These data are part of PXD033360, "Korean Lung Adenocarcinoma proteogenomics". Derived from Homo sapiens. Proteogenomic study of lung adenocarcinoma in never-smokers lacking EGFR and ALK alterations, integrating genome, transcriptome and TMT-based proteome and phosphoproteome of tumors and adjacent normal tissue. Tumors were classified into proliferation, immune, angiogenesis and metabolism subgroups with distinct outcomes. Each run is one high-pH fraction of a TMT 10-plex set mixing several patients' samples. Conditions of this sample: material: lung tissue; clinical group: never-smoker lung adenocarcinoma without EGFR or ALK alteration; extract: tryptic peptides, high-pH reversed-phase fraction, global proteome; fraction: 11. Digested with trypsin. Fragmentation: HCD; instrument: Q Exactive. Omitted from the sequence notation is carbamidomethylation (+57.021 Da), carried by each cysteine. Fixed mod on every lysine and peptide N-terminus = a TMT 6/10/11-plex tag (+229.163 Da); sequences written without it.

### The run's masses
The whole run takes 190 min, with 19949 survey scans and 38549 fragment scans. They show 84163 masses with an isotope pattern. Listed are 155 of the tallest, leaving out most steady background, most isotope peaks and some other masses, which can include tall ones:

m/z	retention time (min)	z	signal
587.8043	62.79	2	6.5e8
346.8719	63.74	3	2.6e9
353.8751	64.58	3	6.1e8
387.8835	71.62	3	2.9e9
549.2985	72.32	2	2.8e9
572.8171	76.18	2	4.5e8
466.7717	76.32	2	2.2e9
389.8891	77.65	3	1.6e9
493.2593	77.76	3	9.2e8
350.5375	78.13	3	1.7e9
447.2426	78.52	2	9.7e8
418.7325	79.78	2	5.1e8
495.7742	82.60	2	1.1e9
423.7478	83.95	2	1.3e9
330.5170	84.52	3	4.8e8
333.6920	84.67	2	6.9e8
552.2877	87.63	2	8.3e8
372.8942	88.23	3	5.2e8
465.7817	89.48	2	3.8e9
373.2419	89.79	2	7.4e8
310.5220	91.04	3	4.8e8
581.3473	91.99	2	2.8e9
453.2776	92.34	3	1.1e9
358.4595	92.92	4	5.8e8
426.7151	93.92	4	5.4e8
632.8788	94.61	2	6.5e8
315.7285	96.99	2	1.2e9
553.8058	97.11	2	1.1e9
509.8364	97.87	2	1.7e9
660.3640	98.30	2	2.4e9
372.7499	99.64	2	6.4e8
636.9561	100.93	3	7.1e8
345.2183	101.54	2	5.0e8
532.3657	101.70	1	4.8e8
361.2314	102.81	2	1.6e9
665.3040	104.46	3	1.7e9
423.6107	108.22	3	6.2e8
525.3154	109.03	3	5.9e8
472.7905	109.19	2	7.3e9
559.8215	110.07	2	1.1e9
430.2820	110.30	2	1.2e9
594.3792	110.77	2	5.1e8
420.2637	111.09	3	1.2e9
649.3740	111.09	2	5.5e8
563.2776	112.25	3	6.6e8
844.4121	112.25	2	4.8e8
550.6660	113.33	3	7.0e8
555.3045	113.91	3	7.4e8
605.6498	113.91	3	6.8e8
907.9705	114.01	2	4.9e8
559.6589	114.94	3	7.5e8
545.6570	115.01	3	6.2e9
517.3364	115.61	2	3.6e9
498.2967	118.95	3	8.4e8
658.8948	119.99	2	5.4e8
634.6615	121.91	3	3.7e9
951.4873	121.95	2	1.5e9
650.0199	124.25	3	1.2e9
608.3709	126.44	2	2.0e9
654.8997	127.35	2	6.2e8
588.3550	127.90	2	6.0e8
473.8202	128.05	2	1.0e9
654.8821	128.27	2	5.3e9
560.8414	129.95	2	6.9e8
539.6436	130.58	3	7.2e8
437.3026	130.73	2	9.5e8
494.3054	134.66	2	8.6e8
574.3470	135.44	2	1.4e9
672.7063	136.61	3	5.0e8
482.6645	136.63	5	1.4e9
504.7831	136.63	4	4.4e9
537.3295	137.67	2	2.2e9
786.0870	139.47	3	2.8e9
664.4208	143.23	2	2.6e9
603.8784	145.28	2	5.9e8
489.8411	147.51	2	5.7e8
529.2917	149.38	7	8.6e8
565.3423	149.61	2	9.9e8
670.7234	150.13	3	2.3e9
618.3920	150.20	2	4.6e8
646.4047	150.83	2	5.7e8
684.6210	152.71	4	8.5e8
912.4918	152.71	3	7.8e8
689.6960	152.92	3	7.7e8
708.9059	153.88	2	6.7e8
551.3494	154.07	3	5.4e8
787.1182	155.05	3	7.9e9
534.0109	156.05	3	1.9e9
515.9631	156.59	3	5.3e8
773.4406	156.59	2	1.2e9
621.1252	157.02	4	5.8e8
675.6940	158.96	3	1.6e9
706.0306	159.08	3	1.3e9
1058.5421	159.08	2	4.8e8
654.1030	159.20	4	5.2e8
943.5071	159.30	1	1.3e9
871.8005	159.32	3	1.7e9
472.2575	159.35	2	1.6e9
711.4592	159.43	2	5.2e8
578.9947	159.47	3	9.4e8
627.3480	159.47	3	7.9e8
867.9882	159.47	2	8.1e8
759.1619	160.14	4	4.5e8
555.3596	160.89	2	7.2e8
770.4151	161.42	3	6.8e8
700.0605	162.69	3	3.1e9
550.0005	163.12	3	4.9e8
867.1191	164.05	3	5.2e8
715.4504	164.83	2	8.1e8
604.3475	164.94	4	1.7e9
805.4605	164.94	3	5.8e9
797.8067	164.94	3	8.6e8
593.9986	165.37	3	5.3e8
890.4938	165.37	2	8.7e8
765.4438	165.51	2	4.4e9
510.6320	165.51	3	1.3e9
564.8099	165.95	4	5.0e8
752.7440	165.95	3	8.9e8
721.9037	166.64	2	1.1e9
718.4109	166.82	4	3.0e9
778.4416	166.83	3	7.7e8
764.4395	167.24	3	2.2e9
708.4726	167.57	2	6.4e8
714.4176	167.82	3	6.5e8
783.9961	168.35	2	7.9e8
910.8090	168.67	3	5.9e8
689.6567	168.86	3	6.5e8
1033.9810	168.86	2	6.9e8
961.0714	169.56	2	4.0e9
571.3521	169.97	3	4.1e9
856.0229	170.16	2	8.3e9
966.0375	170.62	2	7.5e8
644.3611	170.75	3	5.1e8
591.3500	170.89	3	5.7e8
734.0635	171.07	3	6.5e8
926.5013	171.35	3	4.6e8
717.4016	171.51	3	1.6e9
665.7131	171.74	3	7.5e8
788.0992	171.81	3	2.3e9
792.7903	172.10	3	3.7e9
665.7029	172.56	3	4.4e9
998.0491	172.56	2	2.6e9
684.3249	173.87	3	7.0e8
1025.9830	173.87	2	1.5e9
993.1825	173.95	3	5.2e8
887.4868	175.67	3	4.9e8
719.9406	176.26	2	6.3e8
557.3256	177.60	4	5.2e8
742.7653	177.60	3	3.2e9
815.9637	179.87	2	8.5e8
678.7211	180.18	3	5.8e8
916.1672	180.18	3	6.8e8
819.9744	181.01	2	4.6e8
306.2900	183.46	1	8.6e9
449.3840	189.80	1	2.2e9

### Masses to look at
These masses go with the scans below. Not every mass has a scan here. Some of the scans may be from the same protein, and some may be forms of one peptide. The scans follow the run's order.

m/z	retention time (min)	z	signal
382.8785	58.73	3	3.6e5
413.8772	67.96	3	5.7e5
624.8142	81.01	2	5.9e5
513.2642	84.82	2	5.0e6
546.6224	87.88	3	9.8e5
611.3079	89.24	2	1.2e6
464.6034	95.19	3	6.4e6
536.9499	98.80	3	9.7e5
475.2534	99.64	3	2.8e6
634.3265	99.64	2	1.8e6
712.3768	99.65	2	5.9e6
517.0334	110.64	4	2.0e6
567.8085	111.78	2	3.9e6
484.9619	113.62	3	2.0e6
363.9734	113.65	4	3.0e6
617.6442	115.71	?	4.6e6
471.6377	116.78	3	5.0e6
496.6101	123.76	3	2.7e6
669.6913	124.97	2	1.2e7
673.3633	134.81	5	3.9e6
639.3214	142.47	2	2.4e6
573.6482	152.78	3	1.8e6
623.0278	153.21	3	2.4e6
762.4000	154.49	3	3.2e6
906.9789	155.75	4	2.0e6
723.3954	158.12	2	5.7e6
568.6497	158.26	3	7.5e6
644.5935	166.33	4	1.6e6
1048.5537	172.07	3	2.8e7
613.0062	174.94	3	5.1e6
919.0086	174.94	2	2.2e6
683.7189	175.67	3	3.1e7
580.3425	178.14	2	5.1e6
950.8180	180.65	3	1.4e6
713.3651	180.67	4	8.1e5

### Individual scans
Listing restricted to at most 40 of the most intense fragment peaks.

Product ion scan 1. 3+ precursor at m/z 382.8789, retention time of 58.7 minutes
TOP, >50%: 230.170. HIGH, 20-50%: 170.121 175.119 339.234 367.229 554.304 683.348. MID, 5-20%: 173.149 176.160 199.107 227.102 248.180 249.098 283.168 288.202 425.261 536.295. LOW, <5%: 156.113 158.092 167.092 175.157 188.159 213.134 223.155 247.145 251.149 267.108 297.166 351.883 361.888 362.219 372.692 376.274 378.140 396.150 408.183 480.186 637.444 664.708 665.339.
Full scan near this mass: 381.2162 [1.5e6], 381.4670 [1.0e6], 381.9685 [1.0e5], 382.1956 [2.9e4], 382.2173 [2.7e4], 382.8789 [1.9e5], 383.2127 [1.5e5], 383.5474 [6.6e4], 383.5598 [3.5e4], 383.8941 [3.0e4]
Ion assignments:
* 175.119 = y1
* 288.202 = y2
* 425.261 = y3
* 213.134 = y3^2
* 554.304 = y4
* 683.348 = y5
* 367.229 = b1
* 297.166 = b3^2
* 158.092 = y1-NH3
* 536.295 = y4-H2O
* 665.339 = y5-H2O
* 339.234 = a1
* 199.107 = int PE-CO
* 223.155 = int HI-CO
* 227.102 = int PE
* 249.098 = int EH-H2O
* 251.149 = int HI
* 267.108 = int EH
* 378.140 = int EEH-H2O
* 396.150 = int EEH
* 230.170 = intact tag
Potential peptides: {"HPEEHIR": "99%"}
Source protein: Zinc fingers and homeoboxes protein 2 (ZHX2, Q9Y6X8)

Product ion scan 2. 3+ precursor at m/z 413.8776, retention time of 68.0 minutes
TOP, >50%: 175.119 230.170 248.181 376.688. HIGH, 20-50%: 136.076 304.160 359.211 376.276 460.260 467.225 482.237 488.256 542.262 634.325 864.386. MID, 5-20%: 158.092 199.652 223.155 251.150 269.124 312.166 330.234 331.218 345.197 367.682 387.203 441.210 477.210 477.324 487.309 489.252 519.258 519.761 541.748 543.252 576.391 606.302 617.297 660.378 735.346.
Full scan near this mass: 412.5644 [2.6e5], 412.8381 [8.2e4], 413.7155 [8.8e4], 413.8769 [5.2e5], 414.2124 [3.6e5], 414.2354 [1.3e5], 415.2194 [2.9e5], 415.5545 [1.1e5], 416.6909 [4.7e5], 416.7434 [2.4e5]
Ion assignments:
* 175.119 = y1
* 304.160 = y2
* 467.225 = y3
* 312.166 = y4^2
* 376.688 = y5^2
* 441.210 = y6^2
* 359.211 = b1
* 488.256 = b2
* 617.297 = b3
* 387.203 = b4^2
* 158.092 = y1-NH3
* 606.302 = y4-NH3
* 735.346 = y5-NH3
* 367.682 = y5-H2O^2
* 864.386 = y6-NH3
* 331.218 = a1
* 460.260 = a2
* 136.076 = imm(Y)
* 230.170 = intact tag
Potential peptides: {"EEERYER": "99%"}
Source protein: Lys-63-specific deubiquitinase BRCC36 (BRCC3, P46736)

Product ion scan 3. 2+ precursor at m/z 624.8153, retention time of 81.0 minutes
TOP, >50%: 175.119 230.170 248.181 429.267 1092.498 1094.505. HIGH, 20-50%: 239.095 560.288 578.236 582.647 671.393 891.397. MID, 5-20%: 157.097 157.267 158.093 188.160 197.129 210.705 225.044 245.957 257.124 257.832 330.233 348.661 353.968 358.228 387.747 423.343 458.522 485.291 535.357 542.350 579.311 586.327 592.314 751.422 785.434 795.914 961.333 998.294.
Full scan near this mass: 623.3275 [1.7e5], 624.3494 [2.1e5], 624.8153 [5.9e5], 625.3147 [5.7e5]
Ion assignments:
* 175.119 = y1
* 578.236 = y4
* 891.397 = y7
* 358.228 = b1
* 429.267 = b2
* 542.350 = b3
* 671.393 = b4
* 785.434 = b5
* 158.093 = y1-NH3
* 330.233 = a1
* 230.170 = intact tag
Potential peptides: {"QAIENCER": "99%"}
Source protein: ZZ-type zinc finger-containing protein 3 (ZZZ3, Q8IYH5)

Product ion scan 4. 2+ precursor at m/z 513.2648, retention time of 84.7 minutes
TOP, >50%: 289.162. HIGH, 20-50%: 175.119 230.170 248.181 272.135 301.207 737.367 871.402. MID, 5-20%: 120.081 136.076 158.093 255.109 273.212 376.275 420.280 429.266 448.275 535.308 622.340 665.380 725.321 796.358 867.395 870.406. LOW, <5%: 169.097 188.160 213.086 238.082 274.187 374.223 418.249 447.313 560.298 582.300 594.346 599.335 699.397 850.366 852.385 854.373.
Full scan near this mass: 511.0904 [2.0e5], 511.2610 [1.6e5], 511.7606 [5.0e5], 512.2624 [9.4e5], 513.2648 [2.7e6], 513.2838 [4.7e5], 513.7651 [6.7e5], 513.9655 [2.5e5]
Ion assignments:
* 175.119 = y1
* 289.162 = y2
* 725.321 = y6
* 301.207 = b1
* 448.275 = b2
* 535.308 = b3
* 622.340 = b4
* 737.367 = b5
* 158.093 = y1-NH3
* 272.135 = y2-NH3
* 273.212 = a1
* 420.280 = a2
* 594.346 = a4
* 120.081 = imm(F)
* 230.170 = intact tag
Potential peptides: {"AFSSDNR": "99%"}
Source protein: Small ribosomal subunit protein RACK1 (RACK1, P63244)

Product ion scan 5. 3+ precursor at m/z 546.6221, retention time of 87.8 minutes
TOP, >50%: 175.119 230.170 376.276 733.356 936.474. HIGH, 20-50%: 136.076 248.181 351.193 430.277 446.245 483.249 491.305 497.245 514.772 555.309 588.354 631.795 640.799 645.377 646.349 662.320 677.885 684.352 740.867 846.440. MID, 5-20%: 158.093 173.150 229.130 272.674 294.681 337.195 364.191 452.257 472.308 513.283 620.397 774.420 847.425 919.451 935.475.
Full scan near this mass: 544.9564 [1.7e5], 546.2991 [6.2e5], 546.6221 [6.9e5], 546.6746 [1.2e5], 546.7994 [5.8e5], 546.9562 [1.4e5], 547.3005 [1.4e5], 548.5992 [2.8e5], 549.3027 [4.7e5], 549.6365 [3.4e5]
Ion assignments:
* 376.276 = y1
* 491.305 = y2
* 588.354 = y3
* 294.681 = y3^2
* 645.377 = y4
* 774.420 = y5
* 351.193 = b4^2
* 497.245 = b6^2
* 631.795 = b9^2
* 555.309 = b3-NH3
* 684.352 = b4-NH3
* 136.076 = imm(Y)
* 230.170 = intact tag
Potential peptides: {"GREEYEGPN[Deamidated]K": "99%"}
Source protein: Splicing factor, proline- and glutamine-rich (SFPQ, P23246)

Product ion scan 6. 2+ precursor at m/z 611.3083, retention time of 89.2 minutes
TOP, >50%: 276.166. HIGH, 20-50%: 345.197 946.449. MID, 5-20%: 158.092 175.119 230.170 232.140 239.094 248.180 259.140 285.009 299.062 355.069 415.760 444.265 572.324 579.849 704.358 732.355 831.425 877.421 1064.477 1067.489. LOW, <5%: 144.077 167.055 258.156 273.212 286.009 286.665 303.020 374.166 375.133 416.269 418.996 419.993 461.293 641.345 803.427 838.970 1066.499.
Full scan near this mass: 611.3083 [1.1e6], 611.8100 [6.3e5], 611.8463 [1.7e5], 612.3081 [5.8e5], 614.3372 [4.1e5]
Ion assignments:
* 175.119 = y1
* 276.166 = y2
* 877.421 = y7
* 345.197 = b1
* 444.265 = b2
* 572.324 = b3
* 732.355 = b4
* 831.425 = b5
* 946.449 = b6
* 158.092 = y1-NH3
* 258.156 = y2-H2O
* 259.140 = y2-NH3
* 374.166 = y3-NH3
* 416.269 = a2
* 704.358 = a4
* 803.427 = a5
* 375.133 = int CVD
* 230.170 = intact tag
Potential peptides: {"DVQCVDTR": "99%"}
Source protein: A disintegrin and metalloproteinase with thrombospondin motifs 7 (ADAMTS7, Q9UKP4)

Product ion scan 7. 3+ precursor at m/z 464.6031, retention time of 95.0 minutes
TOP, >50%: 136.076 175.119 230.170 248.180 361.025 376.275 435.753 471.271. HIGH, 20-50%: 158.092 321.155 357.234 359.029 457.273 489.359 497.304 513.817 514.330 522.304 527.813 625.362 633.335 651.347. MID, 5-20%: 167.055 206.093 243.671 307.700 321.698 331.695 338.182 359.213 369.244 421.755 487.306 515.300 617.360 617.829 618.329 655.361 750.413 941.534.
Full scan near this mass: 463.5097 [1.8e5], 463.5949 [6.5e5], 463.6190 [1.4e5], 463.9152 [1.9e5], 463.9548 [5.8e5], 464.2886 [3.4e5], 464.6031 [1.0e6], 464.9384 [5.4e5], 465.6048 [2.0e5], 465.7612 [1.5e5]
Ion assignments:
* 175.119 = y1
* 338.182 = y2
* 522.304 = y4
* 651.347 = y5
* 750.413 = y6
* 514.330 = b2
* 321.698 = b3^2
* 435.753 = b5^2
* 941.534 = b6
* 471.271 = b6^2
* 527.813 = b7^2
* 158.092 = y1-NH3
* 321.155 = y2-NH3
* 633.335 = y5-H2O
* 497.304 = b2-NH3
* 625.362 = b3-NH3
* 136.076 = imm(Y)
* 230.170 = intact tag
Potential peptides: {"RQQVEALYR": "99%"}
Source protein: Small ribosomal subunit protein uS2m (MRPS2, Q9Y399)

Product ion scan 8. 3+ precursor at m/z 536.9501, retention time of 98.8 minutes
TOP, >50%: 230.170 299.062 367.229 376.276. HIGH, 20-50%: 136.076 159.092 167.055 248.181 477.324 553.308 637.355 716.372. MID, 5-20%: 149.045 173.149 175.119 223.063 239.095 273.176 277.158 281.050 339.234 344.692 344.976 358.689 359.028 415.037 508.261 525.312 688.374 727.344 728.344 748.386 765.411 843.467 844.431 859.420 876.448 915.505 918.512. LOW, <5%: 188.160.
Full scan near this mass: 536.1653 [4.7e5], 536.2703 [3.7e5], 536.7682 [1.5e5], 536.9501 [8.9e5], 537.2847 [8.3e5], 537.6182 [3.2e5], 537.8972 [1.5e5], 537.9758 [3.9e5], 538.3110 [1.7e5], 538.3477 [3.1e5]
Ion assignments:
* 376.276 = y1
* 477.324 = y2
* 637.355 = y3
* 765.411 = y4
* 367.229 = b1
* 553.308 = b2
* 277.158 = b2^2
* 716.372 = b3
* 358.689 = b3^2
* 844.431 = b4
* 748.386 = y4-NH3
* 876.448 = y5-NH3
* 339.234 = a1
* 525.312 = a2
* 688.374 = a3
* 136.076 = imm(Y)
* 159.092 = imm(W)
* 230.170 = intact tag
Potential peptides: {"HWYQQCTK": "99%"}
Source protein: 2'-5'-oligoadenylate synthase 3 (OAS3, Q9Y6K5)

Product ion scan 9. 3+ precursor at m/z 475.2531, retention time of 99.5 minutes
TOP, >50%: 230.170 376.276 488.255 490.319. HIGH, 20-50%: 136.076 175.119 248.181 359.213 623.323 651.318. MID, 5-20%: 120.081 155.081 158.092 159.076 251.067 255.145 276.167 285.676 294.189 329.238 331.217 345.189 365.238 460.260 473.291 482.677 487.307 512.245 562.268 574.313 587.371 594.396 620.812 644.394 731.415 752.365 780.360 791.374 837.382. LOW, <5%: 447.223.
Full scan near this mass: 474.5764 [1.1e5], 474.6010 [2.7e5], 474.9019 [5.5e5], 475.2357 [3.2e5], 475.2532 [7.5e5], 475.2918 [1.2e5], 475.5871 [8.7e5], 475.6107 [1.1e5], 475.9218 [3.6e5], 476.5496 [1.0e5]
Ion assignments:
* 376.276 = y1
* 490.319 = y2
* 587.371 = y3
* 294.189 = y3^2
* 644.394 = y4
* 359.213 = b1
* 488.255 = b2
* 651.318 = b3
* 780.360 = b4
* 837.382 = b5
* 473.291 = y2-NH3
* 285.676 = y3-NH3^2
* 331.217 = a1
* 460.260 = a2
* 623.323 = a3
* 752.365 = a4
* 155.081 = int GP
* 136.076 = imm(Y)
* 230.170 = intact tag
Potential peptides: {"EEYEGPNK": "99%"}
Source protein: Splicing factor, proline- and glutamine-rich (SFPQ, P23246)

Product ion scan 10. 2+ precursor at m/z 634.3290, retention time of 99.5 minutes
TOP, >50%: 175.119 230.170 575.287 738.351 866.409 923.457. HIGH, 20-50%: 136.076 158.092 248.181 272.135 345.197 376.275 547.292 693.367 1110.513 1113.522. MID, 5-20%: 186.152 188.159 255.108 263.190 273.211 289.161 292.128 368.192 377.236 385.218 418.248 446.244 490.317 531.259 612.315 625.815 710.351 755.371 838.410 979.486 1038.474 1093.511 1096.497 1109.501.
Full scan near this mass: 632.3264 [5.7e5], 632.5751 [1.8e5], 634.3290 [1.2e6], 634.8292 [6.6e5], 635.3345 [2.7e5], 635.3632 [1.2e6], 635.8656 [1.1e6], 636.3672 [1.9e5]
Ion assignments:
* 175.119 = y1
* 289.161 = y2
* 693.367 = y5
* 923.457 = y7
* 345.197 = b1
* 446.244 = b2
* 575.287 = b3
* 738.351 = b4
* 866.409 = b5
* 979.486 = b6
* 158.092 = y1-NH3
* 272.135 = y2-NH3
* 385.218 = y3-NH3
* 418.248 = a2
* 547.292 = a3
* 710.351 = a4
* 838.410 = a5
* 625.815 = precursor-NH3^2
* 292.128 = int YQ
* 136.076 = imm(Y)
* 230.170 = intact tag
Potential peptides: {"DTEYQLNR": "99%"}
Source protein: TBC domain-containing protein kinase-like protein (TBCK, Q8TEA7)

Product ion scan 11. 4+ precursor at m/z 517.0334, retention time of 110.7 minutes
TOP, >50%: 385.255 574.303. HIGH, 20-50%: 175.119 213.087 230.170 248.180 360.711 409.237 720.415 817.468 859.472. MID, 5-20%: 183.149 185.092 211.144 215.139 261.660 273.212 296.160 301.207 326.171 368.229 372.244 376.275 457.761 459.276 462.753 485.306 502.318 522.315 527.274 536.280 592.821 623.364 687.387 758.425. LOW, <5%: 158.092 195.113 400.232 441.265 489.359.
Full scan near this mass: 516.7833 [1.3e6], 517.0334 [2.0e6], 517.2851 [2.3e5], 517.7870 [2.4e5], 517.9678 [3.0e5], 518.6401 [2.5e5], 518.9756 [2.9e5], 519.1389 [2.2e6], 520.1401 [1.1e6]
Ion assignments:
* 175.119 = y1
* 385.255 = y3
* 522.315 = y4
* 261.660 = y4^2
* 623.364 = y5
* 720.415 = y6
* 360.711 = y6^2
* 817.468 = y7
* 409.237 = y7^2
* 536.280 = y14^3
* 301.207 = b1
* 372.244 = b2
* 459.276 = b3
* 574.303 = b4
* 687.387 = b5
* 758.425 = b6
* 158.092 = y1-NH3
* 368.229 = y3-NH3
* 400.232 = y7-H2O^2
* 441.265 = b3-H2O
* 273.212 = a1
* 183.149 = int LP-CO
* 195.113 = int PP
* 211.144 = int LP
* 296.160 = int PPT
* 230.170 = intact tag
Potential peptides: {"AASDIAM[Oxidation]TELPPTHPIR": "90%"}
Source protein: 14-3-3 protein epsilon (YWHAE, P62258)

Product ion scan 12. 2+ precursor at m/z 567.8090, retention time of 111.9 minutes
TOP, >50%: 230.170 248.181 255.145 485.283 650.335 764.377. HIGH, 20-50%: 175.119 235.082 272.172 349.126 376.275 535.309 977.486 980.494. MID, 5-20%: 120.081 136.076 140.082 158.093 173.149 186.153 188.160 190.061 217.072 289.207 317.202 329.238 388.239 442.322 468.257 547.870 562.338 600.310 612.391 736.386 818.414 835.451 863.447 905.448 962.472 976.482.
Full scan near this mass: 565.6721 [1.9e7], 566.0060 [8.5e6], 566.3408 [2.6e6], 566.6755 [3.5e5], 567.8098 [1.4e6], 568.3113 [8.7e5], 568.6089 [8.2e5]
Ion assignments:
* 175.119 = y1
* 272.172 = y2
* 485.283 = y4
* 600.310 = y5
* 818.414 = y7
* 317.202 = b1
* 388.239 = b2
* 535.309 = b3
* 650.335 = b4
* 764.377 = b5
* 863.447 = b6
* 158.093 = y1-NH3
* 255.145 = y2-NH3
* 468.257 = y4-NH3
* 289.207 = a1
* 736.386 = a5
* 835.451 = a6
* 120.081 = imm(F)
* 230.170 = intact tag
Potential peptides: {"SAFDNVPR": "99%"}
Source protein: Cell growth-regulating nucleolar protein (LYAR, Q9NX58)

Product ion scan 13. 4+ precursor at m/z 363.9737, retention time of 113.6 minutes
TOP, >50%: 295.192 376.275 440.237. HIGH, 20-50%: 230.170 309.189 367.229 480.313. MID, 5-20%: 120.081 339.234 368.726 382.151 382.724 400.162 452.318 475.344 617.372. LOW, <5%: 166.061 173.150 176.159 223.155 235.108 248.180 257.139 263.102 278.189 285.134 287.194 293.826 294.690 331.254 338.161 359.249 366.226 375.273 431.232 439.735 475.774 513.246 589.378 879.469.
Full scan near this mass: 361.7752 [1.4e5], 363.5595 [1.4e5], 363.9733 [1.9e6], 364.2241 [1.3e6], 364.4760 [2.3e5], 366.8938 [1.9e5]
Ion assignments:
* 376.275 = y1
* 475.344 = y2
* 367.229 = b1
* 480.313 = b2
* 617.372 = b3
* 309.189 = b3^2
* 382.724 = b4^2
* 879.469 = b5
* 440.237 = b5^2
* 293.826 = b5^3
* 359.249 = y1-NH3
* 431.232 = b5-H2O^2
* 339.234 = a1
* 452.318 = a2
* 589.378 = a3
* 235.108 = int FD-CO
* 257.139 = int HF-CO
* 263.102 = int FD
* 285.134 = int HF
* 400.162 = int HFD
* 513.246 = int IHFD
* 120.081 = imm(F)
* 230.170 = intact tag
Potential peptides: {"HIHFDVVK": "99%"}
Source protein: Protein pelota homolog (PELO, Q9BRX2)

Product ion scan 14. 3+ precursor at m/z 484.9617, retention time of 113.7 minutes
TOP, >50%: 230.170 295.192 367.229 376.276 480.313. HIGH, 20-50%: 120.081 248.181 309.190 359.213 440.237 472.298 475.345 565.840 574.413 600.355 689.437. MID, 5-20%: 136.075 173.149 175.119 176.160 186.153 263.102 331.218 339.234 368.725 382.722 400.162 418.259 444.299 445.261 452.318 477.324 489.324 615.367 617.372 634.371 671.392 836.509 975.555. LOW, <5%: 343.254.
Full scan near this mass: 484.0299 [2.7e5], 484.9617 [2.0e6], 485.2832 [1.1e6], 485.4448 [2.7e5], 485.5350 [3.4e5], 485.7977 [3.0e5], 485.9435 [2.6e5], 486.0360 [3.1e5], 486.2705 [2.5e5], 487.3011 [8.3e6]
The same neutral mass as scan 13, at another charge and at about the same time. The peaks in common include scan 13's b1, b2, b3, b3^2, b4^2, b5^2, y1 and y2.
Ion assignments:
* 376.276 = y1
* 475.345 = y2
* 574.413 = y3
* 689.437 = y4
* 836.509 = y5
* 367.229 = b1
* 480.313 = b2
* 617.372 = b3
* 309.190 = b3^2
* 382.722 = b4^2
* 440.237 = b5^2
* 339.234 = a1
* 452.318 = a2
* 263.102 = int FD
* 400.162 = int HFD
* 120.081 = imm(F)
* 230.170 = intact tag
Potential peptides: {"HIHFDVVK": "99%"}
Source protein: Protein pelota homolog (PELO, Q9BRX2)

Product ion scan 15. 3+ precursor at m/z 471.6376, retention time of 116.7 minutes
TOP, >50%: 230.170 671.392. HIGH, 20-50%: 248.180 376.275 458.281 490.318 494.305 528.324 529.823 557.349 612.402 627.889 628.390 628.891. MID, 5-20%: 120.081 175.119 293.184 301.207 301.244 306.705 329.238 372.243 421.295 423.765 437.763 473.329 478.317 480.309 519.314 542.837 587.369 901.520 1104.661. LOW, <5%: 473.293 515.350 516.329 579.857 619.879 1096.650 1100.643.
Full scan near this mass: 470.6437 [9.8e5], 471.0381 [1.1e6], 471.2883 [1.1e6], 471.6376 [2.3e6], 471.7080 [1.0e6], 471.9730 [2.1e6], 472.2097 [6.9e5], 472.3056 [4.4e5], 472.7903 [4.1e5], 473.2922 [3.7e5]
Ion assignments:
* 376.275 = y1
* 478.317 = y6^2
* 542.837 = y7^2
* 329.238 = b1
* 458.281 = b2
* 557.349 = b3
* 671.392 = b4
* 519.314 = b7^2
* 515.350 = y2-NH3
* 612.402 = y3-NH3
* 306.705 = y3-NH3^2
* 301.244 = a1
* 230.170 = intact tag
Potential peptides: {"VEVNIPRK": "99%"}
Source protein: Protein pelota homolog (PELO, Q9BRX2)

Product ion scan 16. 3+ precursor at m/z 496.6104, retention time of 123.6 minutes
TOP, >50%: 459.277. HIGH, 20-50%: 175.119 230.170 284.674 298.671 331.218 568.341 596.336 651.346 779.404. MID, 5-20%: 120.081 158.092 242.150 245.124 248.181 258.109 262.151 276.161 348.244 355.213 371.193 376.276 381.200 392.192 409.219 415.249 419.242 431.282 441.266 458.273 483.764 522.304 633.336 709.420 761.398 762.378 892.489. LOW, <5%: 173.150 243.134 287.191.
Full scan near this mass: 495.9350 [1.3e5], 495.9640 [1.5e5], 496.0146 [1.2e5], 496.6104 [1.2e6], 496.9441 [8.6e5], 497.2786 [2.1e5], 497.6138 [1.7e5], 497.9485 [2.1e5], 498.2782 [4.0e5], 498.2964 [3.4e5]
Ion assignments:
* 175.119 = y1
* 262.151 = y2
* 409.219 = y3
* 522.304 = y4
* 651.346 = y5
* 779.404 = y6
* 892.489 = y7
* 331.218 = b1
* 459.277 = b2
* 596.336 = b3
* 298.671 = b3^2
* 709.420 = b4
* 355.213 = b4^2
* 419.242 = b5^2
* 483.764 = b6^2
* 158.092 = y1-NH3
* 245.124 = y2-NH3
* 392.192 = y3-NH3
* 633.336 = y5-H2O
* 761.398 = y6-H2O
* 762.378 = y6-NH3
* 381.200 = y6-H2O^2
* 441.266 = b2-H2O
* 431.282 = a2
* 568.341 = a3
* 242.150 = int LQ
* 243.134 = int EL
* 258.109 = int QE
* 371.193 = int LQE
* 120.081 = imm(F)
* 230.170 = intact tag
Potential peptides: {"TQHLQELFSR": "99%"}
Source protein: Probable ATP-dependent RNA helicase DDX20 (DDX20, Q9UHI6)

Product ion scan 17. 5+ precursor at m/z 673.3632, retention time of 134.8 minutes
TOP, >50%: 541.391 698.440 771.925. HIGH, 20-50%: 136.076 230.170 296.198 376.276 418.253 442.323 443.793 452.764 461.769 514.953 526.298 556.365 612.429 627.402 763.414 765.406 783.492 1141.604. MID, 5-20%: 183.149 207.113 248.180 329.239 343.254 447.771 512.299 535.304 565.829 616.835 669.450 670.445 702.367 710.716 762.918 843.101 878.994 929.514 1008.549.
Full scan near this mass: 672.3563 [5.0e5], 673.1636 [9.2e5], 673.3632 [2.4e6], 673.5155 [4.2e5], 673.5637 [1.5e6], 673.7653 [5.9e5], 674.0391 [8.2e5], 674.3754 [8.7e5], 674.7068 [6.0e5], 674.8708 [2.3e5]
Ion assignments:
* 376.276 = y1
* 443.793 = y5^2
* 296.198 = y5^3
* 565.829 = y7^2
* 771.925 = y11^2
* 514.953 = y11^3
* 878.994 = y13^2
* 929.514 = y14^2
* 1008.549 = y16^2
* 710.716 = y17^3
* 843.101 = y20^3
* 329.239 = b1
* 442.323 = b2
* 556.365 = b3
* 627.402 = b4
* 698.440 = b5
* 418.253 = b6^2
* 461.769 = b7^2
* 535.304 = b8^2
* 616.835 = b9^2
* 702.367 = b11^2
* 762.918 = y11-H2O^2
* 763.414 = y11-NH3^2
* 452.764 = b7-H2O^2
* 526.298 = b8-H2O^2
* 670.445 = a5
* 136.076 = imm(Y)
* 230.170 = intact tag
Potential peptides: {"VINAAHSFYNGTTTLPISDEDRTPRK with an M+1 precursor": "95%"}
Source protein: GMP synthase [glutamine-hydrolyzing] (GMPS, P49915)

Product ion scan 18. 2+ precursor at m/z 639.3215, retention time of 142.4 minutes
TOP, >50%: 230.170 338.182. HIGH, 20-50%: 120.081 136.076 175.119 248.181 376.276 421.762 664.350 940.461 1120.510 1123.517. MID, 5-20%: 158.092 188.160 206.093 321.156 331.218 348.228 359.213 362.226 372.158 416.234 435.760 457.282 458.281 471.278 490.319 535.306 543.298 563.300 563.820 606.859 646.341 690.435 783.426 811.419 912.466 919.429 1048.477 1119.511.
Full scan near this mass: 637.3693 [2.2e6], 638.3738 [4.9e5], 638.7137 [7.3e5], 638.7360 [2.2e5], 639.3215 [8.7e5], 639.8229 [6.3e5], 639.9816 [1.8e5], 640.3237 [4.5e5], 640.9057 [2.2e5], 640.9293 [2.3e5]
Ion assignments:
* 175.119 = y1
* 338.182 = y2
* 919.429 = y7
* 359.213 = b1
* 416.234 = b2
* 563.300 = b3
* 664.350 = b4
* 811.419 = b5
* 940.461 = b6
* 158.092 = y1-NH3
* 321.156 = y2-NH3
* 646.341 = b4-H2O
* 331.218 = a1
* 535.306 = a3
* 783.426 = a5
* 912.466 = a6
* 120.081 = imm(F)
* 136.076 = imm(Y)
* 230.170 = intact tag
Potential peptides: {"EGFTFEYR": "99%"}
Source protein: CCR4-NOT transcription complex subunit 3 (CNOT3, O75175)

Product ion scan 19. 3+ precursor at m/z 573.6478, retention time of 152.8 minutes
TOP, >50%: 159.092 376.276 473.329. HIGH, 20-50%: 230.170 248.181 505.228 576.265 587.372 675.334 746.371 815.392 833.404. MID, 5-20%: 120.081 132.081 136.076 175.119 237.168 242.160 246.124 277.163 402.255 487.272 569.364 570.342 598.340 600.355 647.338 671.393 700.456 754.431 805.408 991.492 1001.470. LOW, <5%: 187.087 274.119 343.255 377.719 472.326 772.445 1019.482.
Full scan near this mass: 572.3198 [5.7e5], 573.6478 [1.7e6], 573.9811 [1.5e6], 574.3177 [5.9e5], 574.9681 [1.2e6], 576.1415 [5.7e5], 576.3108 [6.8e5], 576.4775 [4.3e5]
Ion assignments:
* 376.276 = y1
* 473.329 = y2
* 237.168 = y2^2
* 587.372 = y3
* 700.456 = y4
* 505.228 = b2
* 576.265 = b3
* 675.334 = b4
* 746.371 = b5
* 833.404 = b6
* 1019.482 = b7
* 569.364 = y3-H2O
* 570.342 = y3-NH3
* 815.392 = b6-H2O
* 1001.470 = b7-H2O
* 647.338 = a4
* 805.408 = a6
* 991.492 = a7
* 246.124 = int SW-CO
* 274.119 = int SW
* 159.092 = imm(W)
* 230.170 = intact tag
Potential peptides: {"CDAVASWINPK": "99%"}
Source protein: Transportin-1 (TNPO1, Q92973)

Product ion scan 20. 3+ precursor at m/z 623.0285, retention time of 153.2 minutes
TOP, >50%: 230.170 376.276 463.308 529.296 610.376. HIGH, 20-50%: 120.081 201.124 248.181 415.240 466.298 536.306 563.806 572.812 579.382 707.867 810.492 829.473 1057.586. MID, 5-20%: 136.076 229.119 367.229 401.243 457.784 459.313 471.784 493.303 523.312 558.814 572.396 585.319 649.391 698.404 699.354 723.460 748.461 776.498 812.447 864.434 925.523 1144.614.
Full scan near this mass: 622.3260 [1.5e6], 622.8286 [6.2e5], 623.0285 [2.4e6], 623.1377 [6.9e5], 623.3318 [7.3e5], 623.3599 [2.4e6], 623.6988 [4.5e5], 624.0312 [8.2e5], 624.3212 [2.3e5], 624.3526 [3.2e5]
Ion assignments:
* 376.276 = y1
* 463.308 = y2
* 610.376 = y3
* 723.460 = y4
* 810.492 = y5
* 925.523 = y6
* 829.473 = b5
* 415.240 = b5^2
* 471.784 = b6^2
* 1057.586 = b7
* 529.296 = b7^2
* 1144.614 = b8
* 572.812 = b8^2
* 585.319 = b3-NH3
* 698.404 = b4-NH3
* 812.447 = b5-NH3
* 563.806 = b8-H2O^2
* 201.124 = int SL
* 229.119 = int ID
* 120.081 = imm(F)
* 230.170 = intact tag
Potential peptides: {"RESLNIDSIFSK": "99%"}
Source protein: Ubiquitin carboxyl-terminal hydrolase 54 (USP54, Q70EL1)

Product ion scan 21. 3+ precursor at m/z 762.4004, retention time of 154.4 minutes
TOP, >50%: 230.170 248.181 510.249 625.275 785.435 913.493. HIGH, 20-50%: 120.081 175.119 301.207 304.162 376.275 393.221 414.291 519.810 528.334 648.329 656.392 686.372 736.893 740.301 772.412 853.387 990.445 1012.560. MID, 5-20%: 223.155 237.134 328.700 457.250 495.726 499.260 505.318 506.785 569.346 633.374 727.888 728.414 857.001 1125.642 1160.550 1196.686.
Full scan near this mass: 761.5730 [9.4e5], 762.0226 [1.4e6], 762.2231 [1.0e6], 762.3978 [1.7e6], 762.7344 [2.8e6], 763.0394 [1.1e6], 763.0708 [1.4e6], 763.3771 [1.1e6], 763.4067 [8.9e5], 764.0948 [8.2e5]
Ion assignments:
* 175.119 = y1
* 510.249 = y4
* 625.275 = y5
* 740.301 = y6
* 853.387 = y7
* 990.445 = y8
* 495.726 = y8^2
* 1160.550 = y10
* 301.207 = b1
* 414.291 = b2
* 528.334 = b3
* 656.392 = b4
* 785.435 = b5
* 913.493 = b6
* 1012.560 = b7
* 1125.642 = b8
* 1196.686 = b9
* 237.134 = int VH
* 120.081 = imm(F)
* 230.170 = intact tag
Potential peptides: {"ALNQEQVIAVHIDN[Deamidated]GFMR": "99%"}
Source protein: GMP synthase [glutamine-hydrolyzing] (GMPS, P49915)

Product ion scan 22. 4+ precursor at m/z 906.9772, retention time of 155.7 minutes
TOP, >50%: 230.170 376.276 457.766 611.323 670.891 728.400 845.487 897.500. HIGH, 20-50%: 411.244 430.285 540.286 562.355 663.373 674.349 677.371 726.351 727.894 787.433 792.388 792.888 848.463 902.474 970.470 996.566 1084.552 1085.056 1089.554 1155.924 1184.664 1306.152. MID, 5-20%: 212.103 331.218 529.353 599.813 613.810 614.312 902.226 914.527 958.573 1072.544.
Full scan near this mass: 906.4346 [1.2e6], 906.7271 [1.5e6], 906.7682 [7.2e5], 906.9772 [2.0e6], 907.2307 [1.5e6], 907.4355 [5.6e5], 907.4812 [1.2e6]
Ion assignments:
* 376.276 = y1
* 562.355 = y2
* 845.487 = y4
* 958.573 = y5
* 1184.664 = y7
* 670.891 = y8^2
* 728.400 = y9^2
* 1085.056 = y15^2
* 331.218 = b1
* 430.285 = b2
* 529.353 = b3
* 914.527 = b6
* 457.766 = b6^2
* 677.371 = b10^2
* 727.894 = b11^2
* 848.463 = b13^2
* 1084.552 = b17^2
* 897.500 = b6-NH3
* 996.566 = b7-NH3
* 902.226 = precursor-NH3^4
* 212.103 = int PN
* 230.170 = intact tag
* 902.474 = precursor-NH3^4 iso1
Potential peptides: {"TVVNRDVPNETLQVEEDDRPELPWWK with an M+2 precursor": "99%"}
Source protein: Importin-7 (IPO7, O95373)

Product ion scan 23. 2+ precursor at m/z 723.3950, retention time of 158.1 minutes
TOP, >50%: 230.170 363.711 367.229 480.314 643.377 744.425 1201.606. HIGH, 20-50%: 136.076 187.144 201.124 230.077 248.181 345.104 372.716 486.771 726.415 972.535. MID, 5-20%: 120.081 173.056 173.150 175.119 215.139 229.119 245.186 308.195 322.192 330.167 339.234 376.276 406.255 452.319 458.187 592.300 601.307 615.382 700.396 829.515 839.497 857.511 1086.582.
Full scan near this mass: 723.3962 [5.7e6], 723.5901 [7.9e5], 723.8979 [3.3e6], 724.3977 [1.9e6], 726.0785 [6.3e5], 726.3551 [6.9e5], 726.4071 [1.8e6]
Ion assignments:
* 245.186 = y2
* 367.229 = b1
* 480.314 = b2
* 643.377 = b3
* 744.425 = b4
* 857.511 = b5
* 972.535 = b6
* 486.771 = b6^2
* 1086.582 = b8
* 1201.606 = b9
* 601.307 = b9^2
* 726.415 = b4-H2O
* 839.497 = b5-H2O
* 592.300 = b9-H2O^2
* 339.234 = a1
* 452.319 = a2
* 615.382 = a3
* 829.515 = a5
* 173.056 = int DG
* 187.144 = int TL-CO
* 201.124 = int LD-CO
* 215.139 = int TL
* 229.119 = int LD
* 230.077 = int DGG
* 330.167 = int TLD
* 345.104 = int DGGD
* 136.076 = imm(Y)
* 230.170 = intact tag
Potential peptides: {"HLYTLDGGDII": "99%"}
Source protein: Small ribosomal subunit protein RACK1 (RACK1, P63244)

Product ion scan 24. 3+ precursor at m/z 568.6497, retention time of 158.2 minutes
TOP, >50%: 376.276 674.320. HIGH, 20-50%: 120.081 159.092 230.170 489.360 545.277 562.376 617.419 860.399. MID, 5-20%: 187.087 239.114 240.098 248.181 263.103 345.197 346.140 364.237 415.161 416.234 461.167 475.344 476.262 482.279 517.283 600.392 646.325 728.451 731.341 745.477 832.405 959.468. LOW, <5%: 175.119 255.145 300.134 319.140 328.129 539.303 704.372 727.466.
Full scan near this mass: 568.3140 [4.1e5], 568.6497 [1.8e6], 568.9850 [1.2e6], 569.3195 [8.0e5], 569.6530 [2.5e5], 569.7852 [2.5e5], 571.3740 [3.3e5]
Ion assignments:
* 376.276 = y1
* 489.360 = y2
* 617.419 = y3
* 745.477 = y4
* 345.197 = b1
* 416.234 = b2
* 545.277 = b3
* 674.320 = b4
* 860.399 = b5
* 959.468 = b6
* 600.392 = y3-NH3
* 727.466 = y4-H2O
* 728.451 = y4-NH3
* 517.283 = a3
* 646.325 = a4
* 832.405 = a5
* 159.092 = imm(W)
* 230.170 = intact tag
Potential peptides: {"DAEEWVQQLK": "99%"}
Source protein: Src kinase-associated phosphoprotein 2 (SKAP2, O75563)

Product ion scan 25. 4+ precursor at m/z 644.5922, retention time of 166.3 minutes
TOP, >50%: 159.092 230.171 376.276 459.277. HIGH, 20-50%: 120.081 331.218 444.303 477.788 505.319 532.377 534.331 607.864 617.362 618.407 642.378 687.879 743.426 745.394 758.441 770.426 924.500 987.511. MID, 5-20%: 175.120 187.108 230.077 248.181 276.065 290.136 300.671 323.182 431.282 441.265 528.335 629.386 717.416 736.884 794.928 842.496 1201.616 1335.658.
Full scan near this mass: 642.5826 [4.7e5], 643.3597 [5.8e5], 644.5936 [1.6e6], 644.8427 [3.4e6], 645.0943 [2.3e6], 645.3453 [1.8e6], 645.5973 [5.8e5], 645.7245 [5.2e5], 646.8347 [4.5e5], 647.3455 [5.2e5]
Ion assignments:
* 376.276 = y1
* 532.377 = y2
* 477.788 = y6^2
* 534.331 = y7^2
* 607.864 = y8^2
* 687.879 = y9^2
* 745.394 = y10^2
* 794.928 = y11^2
* 331.218 = b1
* 459.277 = b2
* 758.441 = b4
* 987.511 = b6
* 1201.616 = b8
* 736.884 = y10-NH3^2
* 441.265 = b2-H2O
* 431.282 = a2
* 617.362 = a3
* 230.077 = int ND
* 276.065 = int DC
* 120.081 = imm(F)
* 159.092 = imm(W)
* 230.171 = intact tag
Potential peptides: {"TQWLNDVDCFLGLHDRK": "99%"}
Source protein: Importin-7 (IPO7, O95373)

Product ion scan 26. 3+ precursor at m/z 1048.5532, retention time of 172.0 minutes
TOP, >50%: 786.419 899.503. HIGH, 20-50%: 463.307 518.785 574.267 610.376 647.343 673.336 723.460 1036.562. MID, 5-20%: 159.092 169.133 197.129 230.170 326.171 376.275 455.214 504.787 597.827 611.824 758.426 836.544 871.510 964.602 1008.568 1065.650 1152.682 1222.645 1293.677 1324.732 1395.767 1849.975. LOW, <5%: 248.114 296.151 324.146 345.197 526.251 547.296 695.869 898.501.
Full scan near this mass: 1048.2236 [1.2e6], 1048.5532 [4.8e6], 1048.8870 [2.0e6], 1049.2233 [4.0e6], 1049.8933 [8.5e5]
Ion assignments:
* 376.275 = y1
* 463.307 = y2
* 610.376 = y3
* 723.460 = y4
* 836.544 = y5
* 964.602 = y6
* 1065.650 = y7
* 1152.682 = y8
* 1324.732 = y10
* 1395.767 = y11
* 1849.975 = y15
* 345.197 = b1
* 574.267 = b3
* 673.336 = b4
* 786.419 = b5
* 899.503 = b6
* 1036.562 = b7
* 518.785 = b7^2
* 1222.645 = b8
* 611.824 = b8^2
* 1293.677 = b9
* 647.343 = b9^2
* 695.869 = b10^2
* 758.426 = a5
* 871.510 = a6
* 1008.568 = a7
* 169.133 = int PV-CO
* 197.129 = int PV
* 296.151 = int HW-CO
* 324.146 = int HW
* 326.171 = int PVE
* 455.214 = int PVEE
* 526.251 = int PVEEA
* 159.092 = imm(W)
* 230.170 = intact tag
Potential peptides: {"DNDVLLHWAPVEEAGDSTQILFSK with an M+1 precursor": "99%"}
Source protein: TBC1 domain family member 17 (TBC1D17, Q9HA65)

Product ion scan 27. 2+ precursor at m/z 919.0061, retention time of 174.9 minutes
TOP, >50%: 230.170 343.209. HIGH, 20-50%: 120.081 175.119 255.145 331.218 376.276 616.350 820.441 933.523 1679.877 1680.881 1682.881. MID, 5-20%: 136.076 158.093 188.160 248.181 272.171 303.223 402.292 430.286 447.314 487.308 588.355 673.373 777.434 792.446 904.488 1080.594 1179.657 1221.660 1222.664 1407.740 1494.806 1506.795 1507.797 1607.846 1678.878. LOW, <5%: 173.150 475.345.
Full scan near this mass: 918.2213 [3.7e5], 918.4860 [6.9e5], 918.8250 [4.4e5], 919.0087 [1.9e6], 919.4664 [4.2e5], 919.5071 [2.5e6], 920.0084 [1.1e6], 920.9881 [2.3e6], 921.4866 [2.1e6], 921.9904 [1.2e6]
Ion assignments:
* 175.119 = y1
* 272.171 = y2
* 343.209 = y3
* 904.488 = y8
* 1221.660 = y11
* 1506.795 = y14
* 331.218 = b1
* 430.286 = b2
* 487.308 = b3
* 616.350 = b4
* 673.373 = b5
* 820.441 = b6
* 933.523 = b7
* 1080.594 = b8
* 1179.657 = b9
* 1494.806 = b12
* 158.093 = y1-NH3
* 255.145 = y2-NH3
* 303.223 = a1
* 402.292 = a2
* 588.355 = a4
* 792.446 = a6
* 120.081 = imm(F)
* 230.170 = intact tag
* 1222.664 = y11 iso1
* 1507.797 = y14 iso1
Potential peptides: {"TVGEGFLFVLSDAPR": "99%"}
Source protein: Ubiquitin carboxyl-terminal hydrolase 54 (USP54, Q70EL1)

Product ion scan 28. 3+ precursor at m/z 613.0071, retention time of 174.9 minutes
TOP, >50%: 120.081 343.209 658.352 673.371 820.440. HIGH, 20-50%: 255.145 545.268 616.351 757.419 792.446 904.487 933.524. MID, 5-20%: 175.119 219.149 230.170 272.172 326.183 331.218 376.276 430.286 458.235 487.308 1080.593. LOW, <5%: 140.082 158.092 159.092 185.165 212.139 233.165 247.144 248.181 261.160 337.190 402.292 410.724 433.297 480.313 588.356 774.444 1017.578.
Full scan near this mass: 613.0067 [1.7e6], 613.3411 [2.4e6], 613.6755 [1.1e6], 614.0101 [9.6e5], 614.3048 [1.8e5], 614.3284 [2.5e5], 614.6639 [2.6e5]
The same neutral mass as scan 27, in a different charge state and at about the same time. The peaks in common include scan 27's b5, b6, b7, b8, y1, y2, y3 and y8.
Ion assignments:
* 175.119 = y1
* 272.172 = y2
* 343.209 = y3
* 458.235 = y4
* 545.268 = y5
* 658.352 = y6
* 757.419 = y7
* 904.487 = y8
* 1017.578 = y9
* 331.218 = b1
* 430.286 = b2
* 487.308 = b3
* 616.351 = b4
* 673.371 = b5
* 820.440 = b6
* 933.524 = b7
* 1080.593 = b8
* 158.092 = y1-NH3
* 255.145 = y2-NH3
* 326.183 = y3-NH3
* 402.292 = a2
* 588.356 = a4
* 792.446 = a6
* 219.149 = int FV-CO
* 233.165 = int FL-CO
* 247.144 = int FV
* 261.160 = int FL
* 120.081 = imm(F)
* 230.170 = intact tag
Potential peptides: {"TVGEGFLFVLSDAPR": "99%"}
Source protein: Ubiquitin carboxyl-terminal hydrolase 54 (USP54, Q70EL1)

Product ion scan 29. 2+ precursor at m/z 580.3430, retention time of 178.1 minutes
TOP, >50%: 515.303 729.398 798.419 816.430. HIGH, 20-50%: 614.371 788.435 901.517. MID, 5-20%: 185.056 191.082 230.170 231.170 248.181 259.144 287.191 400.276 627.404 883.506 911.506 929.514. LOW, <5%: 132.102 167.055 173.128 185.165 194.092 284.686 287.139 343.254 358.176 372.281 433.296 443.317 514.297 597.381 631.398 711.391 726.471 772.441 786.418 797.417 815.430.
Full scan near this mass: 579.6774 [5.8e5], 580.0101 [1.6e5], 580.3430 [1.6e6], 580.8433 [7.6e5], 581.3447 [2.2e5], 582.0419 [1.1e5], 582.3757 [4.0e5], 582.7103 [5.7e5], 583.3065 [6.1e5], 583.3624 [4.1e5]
Ion assignments:
* 132.102 = y1
* 231.170 = y2
* 287.191 = b1
* 400.276 = b2
* 515.303 = b3
* 614.371 = b4
* 729.398 = b5
* 816.430 = b6
* 929.514 = b7
* 711.391 = b5-H2O
* 798.419 = b6-H2O
* 911.506 = b7-H2O
* 372.281 = a2
* 788.435 = a6
* 901.517 = a7
* 230.170 = intact tag
Potential peptides: {"GLDVDSLVI": "99%"}
Source protein: Large ribosomal subunit protein uL22 (RPL17, P18621)

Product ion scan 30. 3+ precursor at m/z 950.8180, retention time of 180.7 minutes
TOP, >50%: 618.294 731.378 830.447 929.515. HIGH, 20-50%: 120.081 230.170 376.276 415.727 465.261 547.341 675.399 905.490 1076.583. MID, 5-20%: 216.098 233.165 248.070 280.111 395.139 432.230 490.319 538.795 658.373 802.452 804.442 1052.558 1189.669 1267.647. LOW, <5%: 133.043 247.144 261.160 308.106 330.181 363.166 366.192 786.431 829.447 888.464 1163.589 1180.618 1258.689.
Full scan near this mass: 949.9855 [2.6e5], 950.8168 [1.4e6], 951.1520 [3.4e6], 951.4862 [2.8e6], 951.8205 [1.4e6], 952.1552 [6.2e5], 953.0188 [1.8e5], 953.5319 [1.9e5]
Ion assignments:
* 376.276 = y1
* 490.319 = y2
* 547.341 = y3
* 675.399 = y4
* 804.442 = y5
* 905.490 = y6
* 1052.558 = y7
* 1180.618 = y8
* 1267.647 = y9
* 432.230 = b2
* 618.294 = b4
* 731.378 = b5
* 830.447 = b6
* 929.515 = b7
* 1076.583 = b8
* 1189.669 = b9
* 658.373 = y4-NH3
* 786.431 = y5-H2O
* 888.464 = y6-NH3
* 1163.589 = y8-NH3
* 1258.689 = b10-H2O
* 802.452 = a6
* 216.098 = int SQ
* 233.165 = int FL-CO
* 247.144 = int VF
* 248.070 = int SC
* 261.160 = int FL
* 280.111 = int CF-CO
* 308.106 = int CF
* 363.166 = int FSQ
* 395.139 = int SCF
* 120.081 = imm(F)
* 133.043 = imm(C(cam))
* 230.170 = intact tag
Potential peptides: {"SDADLVVFLSCFSQFTEQGNK": "99%"}
Source protein: 2'-5'-oligoadenylate synthase 3 (OAS3, Q9Y6K5)

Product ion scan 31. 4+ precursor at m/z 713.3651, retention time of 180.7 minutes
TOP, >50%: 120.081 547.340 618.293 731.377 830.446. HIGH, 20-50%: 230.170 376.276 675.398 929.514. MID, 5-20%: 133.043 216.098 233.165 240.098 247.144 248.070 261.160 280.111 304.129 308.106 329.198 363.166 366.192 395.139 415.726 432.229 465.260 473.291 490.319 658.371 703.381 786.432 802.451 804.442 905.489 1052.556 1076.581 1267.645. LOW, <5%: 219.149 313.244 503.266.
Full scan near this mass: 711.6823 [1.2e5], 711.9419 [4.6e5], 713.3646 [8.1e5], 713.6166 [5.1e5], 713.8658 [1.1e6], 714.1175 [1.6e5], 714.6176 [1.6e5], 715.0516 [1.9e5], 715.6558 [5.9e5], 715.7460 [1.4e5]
Same neutral mass as scan 30, at another charge and at about the same time. Recurring here: that scan's y1, y2, y3, y4, y5, y6, y7 and y9.
Ion assignments:
* 376.276 = y1
* 490.319 = y2
* 547.340 = y3
* 675.398 = y4
* 804.442 = y5
* 905.489 = y6
* 1052.556 = y7
* 1267.645 = y9
* 432.229 = b2
* 503.266 = b3
* 618.293 = b4
* 731.377 = b5
* 830.446 = b6
* 929.514 = b7
* 1076.581 = b8
* 473.291 = y2-NH3
* 658.371 = y4-NH3
* 786.432 = y5-H2O
* 703.381 = a5
* 802.451 = a6
* 216.098 = int SQ
* 219.149 = int VF-CO
* 233.165 = int FL-CO
* 247.144 = int VF
* 248.070 = int SC
* 261.160 = int FL
* 280.111 = int CF-CO
* 308.106 = int CF
* 363.166 = int FSQ
* 395.139 = int SCF
* 120.081 = imm(F)
* 133.043 = imm(C(cam))
* 230.170 = intact tag
Potential peptides: {"SDADLVVFLSCFSQFTEQGNK": "99%"}
Source protein: 2'-5'-oligoadenylate synthase 3 (OAS3, Q9Y6K5)

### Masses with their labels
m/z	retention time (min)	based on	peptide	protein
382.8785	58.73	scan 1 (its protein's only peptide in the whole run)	HPEEHIR	ZHX2 (rests on one peptide)
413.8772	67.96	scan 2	EEERYER	BRCC3
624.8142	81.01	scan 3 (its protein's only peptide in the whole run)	QAIENCER	ZZZ3 (rests on one peptide)
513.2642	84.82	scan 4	AFSSDNR	RACK1
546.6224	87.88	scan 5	GREEYEGPN[Deamidated]K	SFPQ
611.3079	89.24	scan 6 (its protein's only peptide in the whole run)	DVQCVDTR	ADAMTS7 (rests on one peptide)
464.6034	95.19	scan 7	RQQVEALYR	MRPS2
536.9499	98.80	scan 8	HWYQQCTK	OAS3
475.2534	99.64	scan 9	EEYEGPNK	SFPQ
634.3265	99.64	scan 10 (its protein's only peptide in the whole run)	DTEYQLNR	TBCK (rests on one peptide)
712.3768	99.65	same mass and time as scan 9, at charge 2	EEYEGPNK	SFPQ
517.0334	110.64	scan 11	AASDIAM[Oxidation]TELPPTHPIR	YWHAE
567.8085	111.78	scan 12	SAFDNVPR	LYAR
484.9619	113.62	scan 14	HIHFDVVK	PELO
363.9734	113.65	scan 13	HIHFDVVK	PELO
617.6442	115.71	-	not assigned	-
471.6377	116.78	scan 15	VEVNIPRK	PELO
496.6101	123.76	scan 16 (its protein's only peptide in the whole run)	TQHLQELFSR	DDX20 (rests on one peptide)
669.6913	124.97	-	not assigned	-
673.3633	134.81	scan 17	VINAAHSFYNGTTTLPISDEDRTPRK with an M+1 precursor	GMPS
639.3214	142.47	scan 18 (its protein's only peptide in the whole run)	EGFTFEYR	CNOT3 (rests on one peptide)
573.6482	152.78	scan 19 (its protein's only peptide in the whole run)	CDAVASWINPK	TNPO1 (rests on one peptide)
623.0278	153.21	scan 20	RESLNIDSIFSK	USP54
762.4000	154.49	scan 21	ALNQEQVIAVHIDN[Deamidated]GFMR	GMPS
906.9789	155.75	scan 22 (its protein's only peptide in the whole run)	TVVNRDVPNETLQVEEDDRPELPWWK with an M+2 precursor	IPO7 (rests on one peptide)
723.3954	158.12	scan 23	HLYTLDGGDII	RACK1
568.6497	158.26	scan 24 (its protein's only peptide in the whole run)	DAEEWVQQLK	SKAP2 (rests on one peptide)
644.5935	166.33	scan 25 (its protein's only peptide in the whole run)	TQWLNDVDCFLGLHDRK	IPO7 (rests on one peptide)
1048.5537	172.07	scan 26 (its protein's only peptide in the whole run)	DNDVLLHWAPVEEAGDSTQILFSK with an M+1 precursor	TBC1D17 (rests on one peptide)
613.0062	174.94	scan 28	TVGEGFLFVLSDAPR	USP54
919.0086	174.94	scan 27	TVGEGFLFVLSDAPR	USP54
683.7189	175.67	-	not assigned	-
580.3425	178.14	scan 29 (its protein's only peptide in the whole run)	GLDVDSLVI	RPL17 (rests on one peptide)
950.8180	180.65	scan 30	SDADLVVFLSCFSQFTEQGNK	OAS3
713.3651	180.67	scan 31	SDADLVVFLSCFSQFTEQGNK	OAS3

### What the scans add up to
- Scans 4 and 23: 2 peptides of Small ribosomal subunit protein RACK1 (RACK1, P63244). These scans cover residues 112-118 and 226-236 of its 317 residues.
- Scans 5 and 9: 2 peptides of Splicing factor, proline- and glutamine-rich (SFPQ, P23246). These scans cover residues 694-703 of its 707 residues.
- Scans 8, 30 and 31: 2 peptides of 2'-5'-oligoadenylate synthase 3 (OAS3, Q9Y6K5). These scans cover residues 815-835 and 951-958 of its 1087 residues.
- Scans 13, 14 and 15: 2 peptides of Protein pelota homolog (PELO, Q9BRX2). These scans cover residues 163-170 and 196-203 of its 385 residues.
- Scans 17 and 21: 2 peptides of GMP synthase [glutamine-hydrolyzing] (GMPS, P49915). These scans cover residues 259-276 and 296-321 of its 693 residues.
- Scans 20, 27 and 28: 2 peptides of Ubiquitin carboxyl-terminal hydrolase 54 (USP54, Q70EL1). These scans cover residues 580-591 and 1656-1670 of its 1684 residues.
- Scans 22 and 25: 2 peptides of Importin-7 (IPO7, O95373). These scans cover residues 234-259 and 819-835 of its 1038 residues.